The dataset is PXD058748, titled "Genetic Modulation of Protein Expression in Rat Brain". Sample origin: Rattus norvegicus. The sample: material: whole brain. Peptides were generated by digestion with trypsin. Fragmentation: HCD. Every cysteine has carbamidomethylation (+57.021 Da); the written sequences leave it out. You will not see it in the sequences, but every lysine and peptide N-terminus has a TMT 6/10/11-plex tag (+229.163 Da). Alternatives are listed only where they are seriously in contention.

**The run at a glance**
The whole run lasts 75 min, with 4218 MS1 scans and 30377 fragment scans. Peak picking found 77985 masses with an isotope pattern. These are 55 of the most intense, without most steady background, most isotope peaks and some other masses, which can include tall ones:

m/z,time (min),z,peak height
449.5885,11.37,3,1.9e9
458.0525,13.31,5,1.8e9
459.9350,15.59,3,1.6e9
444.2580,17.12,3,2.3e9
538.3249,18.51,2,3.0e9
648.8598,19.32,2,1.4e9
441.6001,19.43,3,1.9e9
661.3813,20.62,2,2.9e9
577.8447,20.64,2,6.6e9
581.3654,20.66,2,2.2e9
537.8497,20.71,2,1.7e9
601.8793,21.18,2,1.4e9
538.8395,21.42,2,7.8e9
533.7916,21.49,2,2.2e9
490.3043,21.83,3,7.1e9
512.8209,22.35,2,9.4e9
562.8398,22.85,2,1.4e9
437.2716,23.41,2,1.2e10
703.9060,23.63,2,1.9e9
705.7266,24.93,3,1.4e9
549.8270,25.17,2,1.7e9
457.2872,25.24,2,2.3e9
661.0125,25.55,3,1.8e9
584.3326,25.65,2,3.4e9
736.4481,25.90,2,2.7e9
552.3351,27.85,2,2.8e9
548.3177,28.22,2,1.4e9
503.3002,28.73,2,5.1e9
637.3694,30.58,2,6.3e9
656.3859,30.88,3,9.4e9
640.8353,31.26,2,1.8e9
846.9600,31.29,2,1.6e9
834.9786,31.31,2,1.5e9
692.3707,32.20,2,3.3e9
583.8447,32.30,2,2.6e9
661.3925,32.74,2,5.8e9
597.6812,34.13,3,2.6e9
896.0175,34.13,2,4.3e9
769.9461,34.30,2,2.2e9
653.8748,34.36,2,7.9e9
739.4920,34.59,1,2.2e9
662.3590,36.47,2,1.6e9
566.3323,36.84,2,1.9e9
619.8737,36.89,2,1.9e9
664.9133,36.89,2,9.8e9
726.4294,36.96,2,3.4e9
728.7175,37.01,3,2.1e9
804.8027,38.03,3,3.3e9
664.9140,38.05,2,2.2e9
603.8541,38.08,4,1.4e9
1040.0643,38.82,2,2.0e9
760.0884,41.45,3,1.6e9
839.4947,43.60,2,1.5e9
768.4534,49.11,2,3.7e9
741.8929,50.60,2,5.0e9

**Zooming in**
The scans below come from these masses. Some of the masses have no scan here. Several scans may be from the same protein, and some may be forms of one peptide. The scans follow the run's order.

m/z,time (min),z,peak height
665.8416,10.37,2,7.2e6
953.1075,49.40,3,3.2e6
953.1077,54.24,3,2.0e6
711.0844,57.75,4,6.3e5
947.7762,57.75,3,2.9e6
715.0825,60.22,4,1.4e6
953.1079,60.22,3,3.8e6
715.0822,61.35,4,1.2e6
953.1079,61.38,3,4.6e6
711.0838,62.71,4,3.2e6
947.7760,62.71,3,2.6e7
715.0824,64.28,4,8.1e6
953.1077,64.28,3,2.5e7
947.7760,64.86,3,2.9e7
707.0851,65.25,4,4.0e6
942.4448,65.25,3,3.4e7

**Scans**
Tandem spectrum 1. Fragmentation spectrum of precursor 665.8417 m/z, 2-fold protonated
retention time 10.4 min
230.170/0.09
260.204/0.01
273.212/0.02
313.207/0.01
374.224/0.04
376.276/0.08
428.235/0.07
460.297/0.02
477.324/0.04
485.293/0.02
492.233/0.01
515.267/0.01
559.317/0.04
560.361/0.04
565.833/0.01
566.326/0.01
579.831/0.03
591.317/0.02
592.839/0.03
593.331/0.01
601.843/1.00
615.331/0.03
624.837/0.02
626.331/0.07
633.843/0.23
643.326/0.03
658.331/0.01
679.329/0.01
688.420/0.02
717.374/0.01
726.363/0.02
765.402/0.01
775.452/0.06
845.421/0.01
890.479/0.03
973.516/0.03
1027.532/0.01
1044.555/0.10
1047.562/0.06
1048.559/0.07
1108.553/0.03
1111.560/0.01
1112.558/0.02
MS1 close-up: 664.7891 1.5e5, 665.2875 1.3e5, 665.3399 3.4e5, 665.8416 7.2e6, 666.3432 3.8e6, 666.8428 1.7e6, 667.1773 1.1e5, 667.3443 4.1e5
Peak assignments:
376.276 → y1 +K
477.324 → y2 +T
492.233 → b2 +M[+15.9949]D
460.297 → y2-NH3
560.361 → y3-CH4SO
688.420 → y4-CH4SO
775.452 → y5-CH4SO
890.479 → y6-CH4SO
428.235 → b2-CH4SO
515.267 → b3-CH4SO
643.326 → b4-CH4SO
633.843 → precursor-CH4SO++
230.170 → whole tag
Hits:
1. M[+15.9949]DSQM[+15.9949]TK, 0.90
From: Syntaxin-1B (Stx1b, P61265)

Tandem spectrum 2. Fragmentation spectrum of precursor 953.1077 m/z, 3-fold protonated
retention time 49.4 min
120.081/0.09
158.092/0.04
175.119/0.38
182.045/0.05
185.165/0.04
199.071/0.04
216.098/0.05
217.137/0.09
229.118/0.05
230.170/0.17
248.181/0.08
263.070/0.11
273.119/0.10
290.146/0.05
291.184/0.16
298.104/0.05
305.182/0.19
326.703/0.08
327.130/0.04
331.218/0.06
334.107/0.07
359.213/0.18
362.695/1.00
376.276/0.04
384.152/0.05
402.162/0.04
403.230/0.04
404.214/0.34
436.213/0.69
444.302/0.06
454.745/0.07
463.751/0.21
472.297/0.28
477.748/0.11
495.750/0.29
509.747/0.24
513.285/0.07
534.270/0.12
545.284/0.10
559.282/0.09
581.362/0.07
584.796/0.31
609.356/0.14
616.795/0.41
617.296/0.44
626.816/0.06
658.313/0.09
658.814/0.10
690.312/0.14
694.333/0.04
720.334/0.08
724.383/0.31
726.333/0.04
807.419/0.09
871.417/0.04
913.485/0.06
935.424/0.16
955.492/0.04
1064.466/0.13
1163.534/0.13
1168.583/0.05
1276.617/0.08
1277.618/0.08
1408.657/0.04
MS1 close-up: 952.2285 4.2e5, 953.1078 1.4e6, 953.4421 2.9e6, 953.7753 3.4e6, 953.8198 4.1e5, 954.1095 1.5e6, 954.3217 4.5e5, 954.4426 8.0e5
Peak assignments:
175.119 → y1 +R
290.146 → y2 +D
403.230 → y3 +I
534.270 → y4 +M
720.334 → y6 +GE
935.424 → y8 +SQ
1064.466 → y9 +E
1163.534 → y10 +V
1276.617 → y11 +L
359.213 → b1 +E
472.297 → b2 +L
609.356 → b3 +H
305.182 → b3++
724.383 → b4 +D
362.695 → b4++
871.417 → b5 +M[+15.9949]
436.213 → b5++
509.747 → b6++ +F
559.282 → b7++ +V
616.795 → b8++ +D
690.312 → b9++ +M[+15.9949]
158.092 → y1-NH3
273.119 → y2-NH3
807.419 → b5-CH4SO
1168.583 → b8-CH4SO
331.218 → a1
444.302 → a2
581.362 → a3
216.098 → int. SQ
229.118 → int. VE
263.070 → int. DM[+15.9949]
334.107 → int. DM[+15.9949]A
402.162 → int. ESQG
120.081 → imm. F
230.170 → whole tag
617.296 → b8++ isotope
1277.618 → y11 isotope
Hits:
1. ELHDM[+15.9949]FVDM[+15.9949]AMLVESQGEMIDR, 0.90
2. ELHDM[+15.9949]FVDMAM[+15.9949]LVESQGEMIDR, 0.10
From: Syntaxin-1B (Stx1b, P61265)

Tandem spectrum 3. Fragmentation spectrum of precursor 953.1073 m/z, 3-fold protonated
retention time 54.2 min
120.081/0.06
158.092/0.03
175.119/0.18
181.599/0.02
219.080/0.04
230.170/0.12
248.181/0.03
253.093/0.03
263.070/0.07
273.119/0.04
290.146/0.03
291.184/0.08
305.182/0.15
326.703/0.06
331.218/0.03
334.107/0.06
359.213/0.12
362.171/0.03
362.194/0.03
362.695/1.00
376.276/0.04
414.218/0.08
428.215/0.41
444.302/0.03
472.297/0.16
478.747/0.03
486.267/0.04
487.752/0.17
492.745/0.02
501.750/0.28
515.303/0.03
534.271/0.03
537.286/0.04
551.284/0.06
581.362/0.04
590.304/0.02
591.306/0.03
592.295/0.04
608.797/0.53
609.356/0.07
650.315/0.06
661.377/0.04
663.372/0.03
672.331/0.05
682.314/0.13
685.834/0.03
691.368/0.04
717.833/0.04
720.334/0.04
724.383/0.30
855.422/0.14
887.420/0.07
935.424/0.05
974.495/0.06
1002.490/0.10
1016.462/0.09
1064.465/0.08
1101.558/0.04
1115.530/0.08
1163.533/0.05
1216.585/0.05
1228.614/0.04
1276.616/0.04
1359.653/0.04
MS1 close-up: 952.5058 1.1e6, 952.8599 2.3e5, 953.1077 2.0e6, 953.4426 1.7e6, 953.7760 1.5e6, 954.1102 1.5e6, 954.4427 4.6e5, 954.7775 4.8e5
The same precursor as scan 2, but 5 min later. A modification may sit on another residue here, which would move the fragments between the two sites. Shared peaks include that scan's y1, y2, y4, y6, y8, y9, y10 and y11.
Peak assignments:
175.119 → y1 +R
290.146 → y2 +D
534.271 → y4 +MI
720.334 → y6 +GE
935.424 → y8 +SQ
1064.465 → y9 +E
1163.533 → y10 +V
1276.616 → y11 +L
359.213 → b1 +E
472.297 → b2 +L
609.356 → b3 +H
305.182 → b3++
724.383 → b4 +D
362.695 → b4++
855.422 → b5 +M
428.215 → b5++
1002.490 → b6 +F
501.750 → b6++
1101.558 → b7 +V
551.284 → b7++
1216.585 → b8 +D
608.797 → b8++
682.314 → b9++ +M[+15.9949]
717.833 → b10++ +A
158.092 → y1-NH3
273.119 → y2-NH3
1359.653 → y12-CH4SO
492.745 → b6-H2O++
331.218 → a1
444.302 → a2
581.362 → a3
974.495 → a6
219.080 → int. M[+15.9949]A
253.093 → int. HD
263.070 → int. DM[+15.9949]
334.107 → int. DM[+15.9949]A
362.171 → int. FVD
120.081 → imm. F
230.170 → whole tag
Hits:
1. ELHDMFVDM[+15.9949]AM[+15.9949]LVESQGEMIDR, 0.99
From: Syntaxin-1B (Stx1b, P61265)

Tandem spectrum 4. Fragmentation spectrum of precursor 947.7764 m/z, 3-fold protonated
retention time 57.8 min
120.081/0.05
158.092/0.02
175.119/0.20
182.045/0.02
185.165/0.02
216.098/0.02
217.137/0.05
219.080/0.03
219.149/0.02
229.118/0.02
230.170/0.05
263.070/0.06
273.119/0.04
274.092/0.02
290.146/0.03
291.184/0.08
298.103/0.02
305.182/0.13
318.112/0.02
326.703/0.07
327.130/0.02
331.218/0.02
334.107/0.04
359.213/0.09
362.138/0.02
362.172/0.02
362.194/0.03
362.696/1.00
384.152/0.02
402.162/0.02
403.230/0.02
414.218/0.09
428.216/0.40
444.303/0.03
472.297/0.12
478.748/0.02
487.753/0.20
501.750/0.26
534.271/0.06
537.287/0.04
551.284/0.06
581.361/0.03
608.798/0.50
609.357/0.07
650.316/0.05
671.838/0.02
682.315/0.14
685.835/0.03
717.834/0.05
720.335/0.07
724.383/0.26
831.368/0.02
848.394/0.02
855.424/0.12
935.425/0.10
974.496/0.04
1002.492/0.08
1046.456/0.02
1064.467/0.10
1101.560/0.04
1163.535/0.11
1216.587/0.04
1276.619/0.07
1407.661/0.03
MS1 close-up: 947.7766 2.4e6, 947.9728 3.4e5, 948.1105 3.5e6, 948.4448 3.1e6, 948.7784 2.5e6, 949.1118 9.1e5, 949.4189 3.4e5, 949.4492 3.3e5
Relative to scan 3, this peptide measures about 15.99 Da lighter. The peaks in common include scan 3's y1, y2, y4, y6, y8, y9, y10 and y11.
Peak assignments:
175.119 → y1 +R
290.146 → y2 +D
403.230 → y3 +I
534.271 → y4 +M
720.335 → y6 +GE
848.394 → y7 +Q
935.425 → y8 +S
1064.467 → y9 +E
1163.535 → y10 +V
1276.619 → y11 +L
1407.661 → y12 +M
359.213 → b1 +E
472.297 → b2 +L
609.357 → b3 +H
305.182 → b3++
724.383 → b4 +D
362.696 → b4++
855.424 → b5 +M
428.216 → b5++
1002.492 → b6 +F
501.750 → b6++
1101.560 → b7 +V
551.284 → b7++
1216.587 → b8 +D
608.798 → b8++
682.315 → b9++ +M[+15.9949]
717.834 → b10++ +A
158.092 → y1-NH3
273.119 → y2-NH3
831.368 → y7-NH3
1046.456 → y9-H2O
331.218 → a1
444.303 → a2
581.361 → a3
974.496 → a6
216.098 → int. SQ
219.080 → int. M[+15.9949]A
229.118 → int. VE
263.070 → int. DM[+15.9949]
318.112 → int. GEM
334.107 → int. DM[+15.9949]A
362.138 → int. VDM[+15.9949]
362.172 → int. FVD
402.162 → int. ESQG
120.081 → imm. F
230.170 → whole tag
Hits:
1. ELHDMFVDM[+15.9949]AMLVESQGEMIDR, 0.99
From: Syntaxin-1B (Stx1b, P61265)

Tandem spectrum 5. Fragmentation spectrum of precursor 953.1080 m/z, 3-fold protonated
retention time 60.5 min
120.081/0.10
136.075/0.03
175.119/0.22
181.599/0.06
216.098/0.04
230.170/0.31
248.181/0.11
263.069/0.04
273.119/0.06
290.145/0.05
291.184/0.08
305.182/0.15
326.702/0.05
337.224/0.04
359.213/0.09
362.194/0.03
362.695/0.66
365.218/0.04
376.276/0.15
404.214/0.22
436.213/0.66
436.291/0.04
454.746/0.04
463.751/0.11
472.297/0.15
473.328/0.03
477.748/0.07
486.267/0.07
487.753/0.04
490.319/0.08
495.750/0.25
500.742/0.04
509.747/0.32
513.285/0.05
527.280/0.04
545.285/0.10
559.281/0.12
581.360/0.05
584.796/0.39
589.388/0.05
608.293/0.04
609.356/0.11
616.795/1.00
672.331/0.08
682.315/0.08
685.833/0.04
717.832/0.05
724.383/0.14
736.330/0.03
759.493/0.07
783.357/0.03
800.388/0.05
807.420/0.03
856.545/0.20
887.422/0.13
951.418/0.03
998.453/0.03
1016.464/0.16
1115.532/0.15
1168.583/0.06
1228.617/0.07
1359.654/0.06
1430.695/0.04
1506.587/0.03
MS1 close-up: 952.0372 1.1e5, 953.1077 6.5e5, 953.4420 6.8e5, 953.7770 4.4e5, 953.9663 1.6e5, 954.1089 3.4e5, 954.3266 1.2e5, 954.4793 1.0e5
Same precursor as scan 2, but 11 min later. A modification may sit on another residue here, which would move the fragments between the two sites. The peaks in common include scan 2's b4, b4++, b5++, b6++, b7++, b8++, y1 and y2.
Peak assignments:
175.119 → y1 +R
290.145 → y2 +D
736.330 → y6
951.418 → y8 +SQ
359.213 → b1 +E
472.297 → b2 +L
609.356 → b3 +H
305.182 → b3++
724.383 → b4 +D
362.695 → b4++
436.213 → b5++ +M[+15.9949]
509.747 → b6++ +F
559.281 → b7++ +V
616.795 → b8++ +D
682.315 → b9++ +M
717.832 → b10++ +A
783.357 → b11++ +M
273.119 → y2-NH3
486.267 → y4-CH4SO
672.331 → y6-CH4SO
800.388 → y7-CH4SO
887.422 → y8-CH4SO
1016.464 → y9-CH4SO
1115.532 → y10-CH4SO
1228.617 → y11-CH4SO
1359.654 → y12-CH4SO
1430.695 → y13-CH4SO
807.420 → b5-CH4SO
500.742 → b6-H2O++
1168.583 → b8-CH4SO
581.360 → a3
216.098 → int. SQ
263.069 → int. DM[+15.9949]
120.081 → imm. F
230.170 → whole tag
Hits:
1. ELHDM[+15.9949]FVDMAMLVESQGEM[+15.9949]IDR, 0.99
From: Syntaxin-1B (Stx1b, P61265)

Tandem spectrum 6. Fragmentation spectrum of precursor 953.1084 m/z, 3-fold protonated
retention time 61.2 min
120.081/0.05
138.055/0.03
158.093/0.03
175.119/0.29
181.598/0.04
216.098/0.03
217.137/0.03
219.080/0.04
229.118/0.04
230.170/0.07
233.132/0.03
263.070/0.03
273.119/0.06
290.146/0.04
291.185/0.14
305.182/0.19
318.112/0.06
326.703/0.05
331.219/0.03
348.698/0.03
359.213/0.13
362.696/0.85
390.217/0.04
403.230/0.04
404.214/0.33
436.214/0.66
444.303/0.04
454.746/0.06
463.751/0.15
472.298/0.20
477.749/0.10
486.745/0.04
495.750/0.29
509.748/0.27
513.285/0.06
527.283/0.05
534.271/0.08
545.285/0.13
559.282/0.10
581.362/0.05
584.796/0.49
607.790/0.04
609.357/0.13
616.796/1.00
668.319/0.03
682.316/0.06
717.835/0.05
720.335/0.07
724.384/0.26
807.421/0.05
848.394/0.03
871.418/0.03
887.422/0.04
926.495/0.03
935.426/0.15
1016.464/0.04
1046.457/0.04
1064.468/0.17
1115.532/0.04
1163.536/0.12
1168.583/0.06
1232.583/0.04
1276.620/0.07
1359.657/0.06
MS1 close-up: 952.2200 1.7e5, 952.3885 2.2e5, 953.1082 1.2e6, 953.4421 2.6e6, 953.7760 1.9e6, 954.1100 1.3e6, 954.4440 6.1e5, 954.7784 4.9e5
Same precursor as scan 5. A modification may sit on another residue here, which would move the fragments between the two sites. Recurring here: scan 5's b5++, b6++, b7++, b8++, b9++, b10++, y1 and y2.
Peak assignments:
175.119 → y1 +R
290.146 → y2 +D
403.230 → y3 +I
534.271 → y4 +M
720.335 → y6 +GE
848.394 → y7 +Q
935.426 → y8 +S
1064.468 → y9 +E
1163.536 → y10 +V
1276.620 → y11 +L
359.213 → b1 +E
472.298 → b2 +L
609.357 → b3 +H
305.182 → b3++
724.384 → b4 +D
362.696 → b4++
871.418 → b5 +M[+15.9949]
436.214 → b5++
509.748 → b6++ +F
559.282 → b7++ +V
1232.583 → b8 +D
616.796 → b8++
682.316 → b9++ +M
717.835 → b10++ +A
158.093 → y1-NH3
273.119 → y2-NH3
1046.457 → y9-H2O
1359.657 → y12-CH4SO
807.421 → b5-CH4SO
1168.583 → b8-CH4SO
607.790 → b8-H2O++
331.219 → a1
444.303 → a2
581.362 → a3
216.098 → int. SQ
219.080 → int. AM[+15.9949]
229.118 → int. VE
263.070 → int. DM[+15.9949]
318.112 → int. DMA
120.081 → imm. F
230.170 → whole tag
Hits:
1. ELHDM[+15.9949]FVDMAM[+15.9949]LVESQGEMIDR, 0.99
From: Syntaxin-1B (Stx1b, P61265)

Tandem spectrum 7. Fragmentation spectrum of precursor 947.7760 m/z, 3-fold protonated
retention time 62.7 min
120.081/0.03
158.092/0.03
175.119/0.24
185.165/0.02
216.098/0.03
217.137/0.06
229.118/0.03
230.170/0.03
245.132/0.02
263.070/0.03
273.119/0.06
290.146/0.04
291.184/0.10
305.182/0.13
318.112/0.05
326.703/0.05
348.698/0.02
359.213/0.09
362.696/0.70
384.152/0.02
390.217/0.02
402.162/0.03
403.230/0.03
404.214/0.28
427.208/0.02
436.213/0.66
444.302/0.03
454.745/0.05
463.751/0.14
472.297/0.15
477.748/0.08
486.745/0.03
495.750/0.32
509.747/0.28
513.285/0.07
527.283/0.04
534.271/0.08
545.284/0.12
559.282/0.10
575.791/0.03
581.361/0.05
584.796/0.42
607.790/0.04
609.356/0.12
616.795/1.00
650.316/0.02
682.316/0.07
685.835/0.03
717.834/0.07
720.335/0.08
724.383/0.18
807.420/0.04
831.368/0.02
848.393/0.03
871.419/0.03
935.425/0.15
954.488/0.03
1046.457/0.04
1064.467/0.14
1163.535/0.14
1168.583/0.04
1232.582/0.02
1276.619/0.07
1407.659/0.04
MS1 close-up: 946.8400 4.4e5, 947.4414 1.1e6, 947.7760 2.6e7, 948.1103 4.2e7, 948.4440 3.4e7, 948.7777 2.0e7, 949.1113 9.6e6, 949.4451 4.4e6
The same precursor as scan 4, but 5 min later. A modification may sit on another residue here, which would move the fragments between the two sites. Recurring here: scan 4's y4, y6, y7, y8, y9, y10, y11 and y12.
Peak assignments:
175.119 → y1 +R
290.146 → y2 +D
403.230 → y3 +I
534.271 → y4 +M
720.335 → y6 +GE
848.393 → y7 +Q
935.425 → y8 +S
1064.467 → y9 +E
1163.535 → y10 +V
1276.619 → y11 +L
1407.659 → y12 +M
359.213 → b1 +E
472.297 → b2 +L
609.356 → b3 +H
305.182 → b3++
724.383 → b4 +D
362.696 → b4++
871.419 → b5 +M[+15.9949]
436.213 → b5++
509.747 → b6++ +F
559.282 → b7++ +V
1232.582 → b8 +D
616.795 → b8++
682.316 → b9++ +M
717.834 → b10++ +A
158.092 → y1-NH3
273.119 → y2-NH3
831.368 → y7-NH3
1046.457 → y9-H2O
807.420 → b5-CH4SO
427.208 → b5-H2O++
954.488 → b6-CH4SO
1168.583 → b8-CH4SO
607.790 → b8-H2O++
444.302 → a2
581.361 → a3
216.098 → int. SQ
217.137 → int. ML-CO
229.118 → int. VE
245.132 → int. ML
263.070 → int. DM[+15.9949]
318.112 → int. DMA
402.162 → int. ESQG
120.081 → imm. F
230.170 → whole tag
Hits:
1. ELHDM[+15.9949]FVDMAMLVESQGEMIDR, 0.99
From: Syntaxin-1B (Stx1b, P61265)

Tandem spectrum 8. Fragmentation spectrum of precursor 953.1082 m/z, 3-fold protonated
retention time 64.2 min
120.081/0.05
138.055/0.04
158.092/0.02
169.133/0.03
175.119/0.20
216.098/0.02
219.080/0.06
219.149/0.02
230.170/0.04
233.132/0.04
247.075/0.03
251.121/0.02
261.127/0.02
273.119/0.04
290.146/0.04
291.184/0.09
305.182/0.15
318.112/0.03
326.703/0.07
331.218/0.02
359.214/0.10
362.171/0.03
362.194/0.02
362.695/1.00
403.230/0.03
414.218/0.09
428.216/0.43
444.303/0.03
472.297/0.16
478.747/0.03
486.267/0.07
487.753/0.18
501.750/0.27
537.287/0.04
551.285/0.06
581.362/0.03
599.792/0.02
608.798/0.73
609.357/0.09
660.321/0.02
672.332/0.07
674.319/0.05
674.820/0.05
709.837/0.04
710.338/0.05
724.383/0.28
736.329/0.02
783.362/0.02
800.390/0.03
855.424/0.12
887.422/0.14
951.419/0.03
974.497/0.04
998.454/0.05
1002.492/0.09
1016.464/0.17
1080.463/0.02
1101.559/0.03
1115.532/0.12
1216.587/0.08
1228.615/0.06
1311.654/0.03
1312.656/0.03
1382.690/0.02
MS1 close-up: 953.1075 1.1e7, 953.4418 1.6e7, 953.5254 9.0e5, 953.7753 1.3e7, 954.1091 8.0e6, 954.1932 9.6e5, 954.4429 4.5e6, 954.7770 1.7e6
Same precursor as scan 5, but 4 min later. A modification may sit on another residue here, which would move the fragments between the two sites. The peaks in common include scan 5's b3++, b4, b4++, b11++, y1, y2, y6 and y8.
Peak assignments:
175.119 → y1 +R
290.146 → y2 +D
403.230 → y3 +I
736.329 → y6 +GEM[+15.9949]
951.419 → y8 +SQ
1080.463 → y9 +E
359.214 → b1 +E
472.297 → b2 +L
609.357 → b3 +H
305.182 → b3++
724.383 → b4 +D
362.695 → b4++
855.424 → b5 +M
428.216 → b5++
1002.492 → b6 +F
501.750 → b6++
1101.559 → b7 +V
551.285 → b7++
1216.587 → b8 +D
608.798 → b8++
674.319 → b9++ +M
709.837 → b10++ +A
783.362 → b11++ +M[+15.9949]
158.092 → y1-NH3
273.119 → y2-NH3
486.267 → y4-CH4SO
672.332 → y6-CH4SO
800.390 → y7-CH4SO
887.422 → y8-CH4SO
1016.464 → y9-CH4SO
1115.532 → y10-CH4SO
1228.615 → y11-CH4SO
599.792 → b8-H2O++
331.218 → a1
444.303 → a2
581.362 → a3
974.497 → a6
216.098 → int. SQ
219.080 → int. AM[+15.9949]
233.132 → int. M[+15.9949]L-CO
247.075 → int. DM
261.127 → int. M[+15.9949]L
318.112 → int. DMA
362.171 → int. FVD
120.081 → imm. F
230.170 → whole tag
674.820 → b9++ isotope
710.338 → b10++ isotope
Hits:
1. ELHDMFVDMAM[+15.9949]LVESQGEM[+15.9949]IDR, 0.99
From: Syntaxin-1B (Stx1b, P61265)

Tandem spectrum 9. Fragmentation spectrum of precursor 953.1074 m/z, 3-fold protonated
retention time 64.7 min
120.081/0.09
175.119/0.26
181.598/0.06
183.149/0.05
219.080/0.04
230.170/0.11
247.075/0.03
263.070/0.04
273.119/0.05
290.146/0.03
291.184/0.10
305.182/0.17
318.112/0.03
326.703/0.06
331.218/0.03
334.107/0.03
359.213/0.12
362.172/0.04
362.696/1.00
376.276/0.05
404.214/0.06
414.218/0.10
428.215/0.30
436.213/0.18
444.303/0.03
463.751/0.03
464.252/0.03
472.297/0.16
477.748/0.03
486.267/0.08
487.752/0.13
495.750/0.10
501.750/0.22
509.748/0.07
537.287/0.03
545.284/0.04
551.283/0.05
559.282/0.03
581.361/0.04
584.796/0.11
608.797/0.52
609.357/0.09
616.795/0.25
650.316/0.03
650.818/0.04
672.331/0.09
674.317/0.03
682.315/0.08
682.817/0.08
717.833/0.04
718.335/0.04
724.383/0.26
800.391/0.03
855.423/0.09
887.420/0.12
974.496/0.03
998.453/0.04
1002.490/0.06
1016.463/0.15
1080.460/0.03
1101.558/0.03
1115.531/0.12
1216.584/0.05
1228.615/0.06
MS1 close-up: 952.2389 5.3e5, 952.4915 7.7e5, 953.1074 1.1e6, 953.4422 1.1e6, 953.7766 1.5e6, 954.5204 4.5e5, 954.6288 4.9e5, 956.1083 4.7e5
Same precursor as scan 3, but 10 min later. A modification may sit on another residue here, which would move the fragments between the two sites. Recurring here: scan 3's b7, b7++, b8, b8++, b9++, b10++, y1 and y2.
Peak assignments:
175.119 → y1 +R
290.146 → y2 +D
1080.460 → y9
359.213 → b1 +E
472.297 → b2 +L
609.357 → b3 +H
305.182 → b3++
724.383 → b4 +D
362.696 → b4++
855.423 → b5 +M
428.215 → b5++
1002.490 → b6 +F
501.750 → b6++
1101.558 → b7 +V
551.283 → b7++
1216.584 → b8 +D
608.797 → b8++
682.315 → b9++ +M[+15.9949]
717.833 → b10++ +A
273.119 → y2-NH3
486.267 → y4-CH4SO
672.331 → y6-CH4SO
800.391 → y7-CH4SO
887.420 → y8-CH4SO
1016.463 → y9-CH4SO
1115.531 → y10-CH4SO
1228.615 → y11-CH4SO
331.218 → a1
444.303 → a2
581.361 → a3
974.496 → a6
219.080 → int. M[+15.9949]A
247.075 → int. DM
263.070 → int. DM[+15.9949]
334.107 → int. DM[+15.9949]A
362.172 → int. FVD
120.081 → imm. F
230.170 → whole tag
682.817 → b9++ isotope
718.335 → b10++ isotope
Hits:
1. ELHDMFVDM[+15.9949]AMLVESQGEM[+15.9949]IDR, 0.75
2. ELHDMFVDM[+15.9949]AM[+15.9949]LVESQGEMIDR, 0.10
3. ELHDMFVDMAM[+15.9949]LVESQGEM[+15.9949]IDR, 0.10
From: Syntaxin-1B (Stx1b, P61265)

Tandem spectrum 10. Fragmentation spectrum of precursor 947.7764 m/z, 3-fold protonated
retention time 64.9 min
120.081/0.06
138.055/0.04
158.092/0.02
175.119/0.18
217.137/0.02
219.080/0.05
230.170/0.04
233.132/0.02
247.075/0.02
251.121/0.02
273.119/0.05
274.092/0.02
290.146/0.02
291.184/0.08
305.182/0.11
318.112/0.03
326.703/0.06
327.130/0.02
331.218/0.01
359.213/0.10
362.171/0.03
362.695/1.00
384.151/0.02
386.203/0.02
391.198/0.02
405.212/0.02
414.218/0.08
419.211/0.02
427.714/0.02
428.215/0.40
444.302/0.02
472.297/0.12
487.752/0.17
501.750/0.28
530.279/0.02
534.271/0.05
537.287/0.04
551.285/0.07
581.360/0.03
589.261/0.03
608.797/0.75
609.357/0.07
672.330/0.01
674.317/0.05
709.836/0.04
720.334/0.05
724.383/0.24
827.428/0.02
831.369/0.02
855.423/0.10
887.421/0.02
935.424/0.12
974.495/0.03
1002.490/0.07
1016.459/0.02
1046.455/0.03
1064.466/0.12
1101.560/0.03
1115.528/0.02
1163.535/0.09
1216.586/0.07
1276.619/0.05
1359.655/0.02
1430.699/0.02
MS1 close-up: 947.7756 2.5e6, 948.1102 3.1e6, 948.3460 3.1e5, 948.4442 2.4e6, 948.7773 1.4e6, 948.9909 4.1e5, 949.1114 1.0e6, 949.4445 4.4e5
Same precursor as scan 4, but 7 min later. A modification may sit on another residue here, which would move the fragments between the two sites. Shared peaks include that scan's y1, y2, y4, y6, y8, y9, y10 and y11.
Peak assignments:
175.119 → y1 +R
290.146 → y2 +D
534.271 → y4 +MI
720.334 → y6 +GE
935.424 → y8 +SQ
1064.466 → y9 +E
1163.535 → y10 +V
1276.619 → y11 +L
359.213 → b1 +E
472.297 → b2 +L
609.357 → b3 +H
305.182 → b3++
724.383 → b4 +D
362.695 → b4++
855.423 → b5 +M
428.215 → b5++
1002.490 → b6 +F
501.750 → b6++
1101.560 → b7 +V
551.285 → b7++
1216.586 → b8 +D
608.797 → b8++
674.317 → b9++ +M
709.836 → b10++ +A
158.092 → y1-NH3
273.119 → y2-NH3
386.203 → y3-NH3
831.369 → y7-NH3
1046.455 → y9-H2O
1359.655 → y12-CH4SO
1430.699 → y13-CH4SO
419.211 → b5-H2O++
331.218 → a1
444.302 → a2
581.360 → a3
827.428 → a5
974.495 → a6
219.080 → int. AM[+15.9949]
247.075 → int. DM
318.112 → int. DMA
362.171 → int. FVD
120.081 → imm. F
230.170 → whole tag
Hits:
1. ELHDMFVDMAM[+15.9949]LVESQGEMIDR, 0.99
From: Syntaxin-1B (Stx1b, P61265)

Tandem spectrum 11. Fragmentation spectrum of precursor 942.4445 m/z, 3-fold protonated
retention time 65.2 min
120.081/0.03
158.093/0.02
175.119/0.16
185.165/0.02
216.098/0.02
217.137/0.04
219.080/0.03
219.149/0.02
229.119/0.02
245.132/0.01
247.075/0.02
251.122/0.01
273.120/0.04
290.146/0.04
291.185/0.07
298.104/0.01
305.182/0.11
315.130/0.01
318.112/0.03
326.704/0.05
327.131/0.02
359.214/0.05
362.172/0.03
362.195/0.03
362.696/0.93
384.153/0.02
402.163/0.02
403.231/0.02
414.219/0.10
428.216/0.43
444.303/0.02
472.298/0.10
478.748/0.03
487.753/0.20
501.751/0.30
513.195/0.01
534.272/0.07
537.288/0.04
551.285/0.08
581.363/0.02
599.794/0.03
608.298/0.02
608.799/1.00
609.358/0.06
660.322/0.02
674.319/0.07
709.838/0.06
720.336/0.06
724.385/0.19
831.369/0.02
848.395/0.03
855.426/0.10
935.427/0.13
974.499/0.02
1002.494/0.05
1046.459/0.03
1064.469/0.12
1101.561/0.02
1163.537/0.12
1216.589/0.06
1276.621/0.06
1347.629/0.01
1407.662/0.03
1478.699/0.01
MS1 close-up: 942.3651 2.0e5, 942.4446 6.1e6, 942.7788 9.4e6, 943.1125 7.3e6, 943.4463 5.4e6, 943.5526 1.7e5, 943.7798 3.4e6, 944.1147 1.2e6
Compared with scan 7, the neutral mass is about 15.99 Da lighter. The peaks in common include that scan's y4, y6, y7, y8, y9, y10, y11 and y12. Shifted by that mass, divided by the ion's charge: that scan's b5 to 855.426, b5++ to 428.216, b6++ to 501.751, b7++ to 551.285, b8 to 1216.589.
Peak assignments:
175.119 → y1 +R
290.146 → y2 +D
403.231 → y3 +I
534.272 → y4 +M
720.336 → y6 +GE
848.395 → y7 +Q
935.427 → y8 +S
1064.469 → y9 +E
1163.537 → y10 +V
1276.621 → y11 +L
1407.662 → y12 +M
1478.699 → y13 +A
359.214 → b1 +E
472.298 → b2 +L
609.358 → b3 +H
305.182 → b3++
724.385 → b4 +D
362.696 → b4++
855.426 → b5 +M
428.216 → b5++
1002.494 → b6 +F
501.751 → b6++
1101.561 → b7 +V
551.285 → b7++
1216.589 → b8 +D
608.799 → b8++
1347.629 → b9 +M
674.319 → b9++
709.838 → b10++ +A
158.093 → y1-NH3
273.120 → y2-NH3
831.369 → y7-NH3
1046.459 → y9-H2O
599.794 → b8-H2O++
444.303 → a2
581.363 → a3
974.499 → a6
216.098 → int. SQ
217.137 → int. ML-CO
219.080 → int. DM-CO
229.119 → int. VE
245.132 → int. ML
247.075 → int. DM
315.130 → int. QGE
318.112 → int. DMA
362.172 → int. FVD
402.163 → int. ESQG
120.081 → imm. F
Hits:
1. ELHDMFVDMAMLVESQGEMIDR, 0.99
From: Syntaxin-1B (Stx1b, P61265)

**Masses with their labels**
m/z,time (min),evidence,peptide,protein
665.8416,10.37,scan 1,M[+15.9949]DSQM[+15.9949]TK,Stx1b
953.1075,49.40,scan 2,ELHDM[+15.9949]FVDM[+15.9949]AMLVESQGEMIDR (site uncertain),Stx1b
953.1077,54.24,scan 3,ELHDMFVDM[+15.9949]AM[+15.9949]LVESQGEMIDR,Stx1b
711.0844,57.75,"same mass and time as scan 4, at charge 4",ELHDMFVDM[+15.9949]AMLVESQGEMIDR,Stx1b
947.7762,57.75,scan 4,ELHDMFVDM[+15.9949]AMLVESQGEMIDR,Stx1b
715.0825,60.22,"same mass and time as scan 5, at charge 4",ELHDM[+15.9949]FVDMAMLVESQGEM[+15.9949]IDR,Stx1b
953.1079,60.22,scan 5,ELHDM[+15.9949]FVDMAMLVESQGEM[+15.9949]IDR,Stx1b
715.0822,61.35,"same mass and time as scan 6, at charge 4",ELHDM[+15.9949]FVDMAM[+15.9949]LVESQGEMIDR,Stx1b
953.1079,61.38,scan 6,ELHDM[+15.9949]FVDMAM[+15.9949]LVESQGEMIDR,Stx1b
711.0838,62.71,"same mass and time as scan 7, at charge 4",ELHDM[+15.9949]FVDMAMLVESQGEMIDR,Stx1b
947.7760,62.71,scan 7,ELHDM[+15.9949]FVDMAMLVESQGEMIDR,Stx1b
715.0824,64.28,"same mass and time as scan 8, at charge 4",ELHDMFVDMAM[+15.9949]LVESQGEM[+15.9949]IDR,Stx1b
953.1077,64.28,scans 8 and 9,ELHDMFVDMAM[+15.9949]LVESQGEM[+15.9949]IDR,Stx1b
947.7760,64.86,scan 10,ELHDMFVDMAM[+15.9949]LVESQGEMIDR,Stx1b
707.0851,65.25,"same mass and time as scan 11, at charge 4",ELHDMFVDMAMLVESQGEMIDR,Stx1b
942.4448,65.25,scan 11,ELHDMFVDMAMLVESQGEMIDR,Stx1b

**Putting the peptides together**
- Scans 1, 2, 3, 4, 5, 6, 7, 8, 9, 10 and 11: 2 peptides of Syntaxin-1B (Stx1b, P61265). These scans cover residues 182-188 and 210-231 of its 288 residues.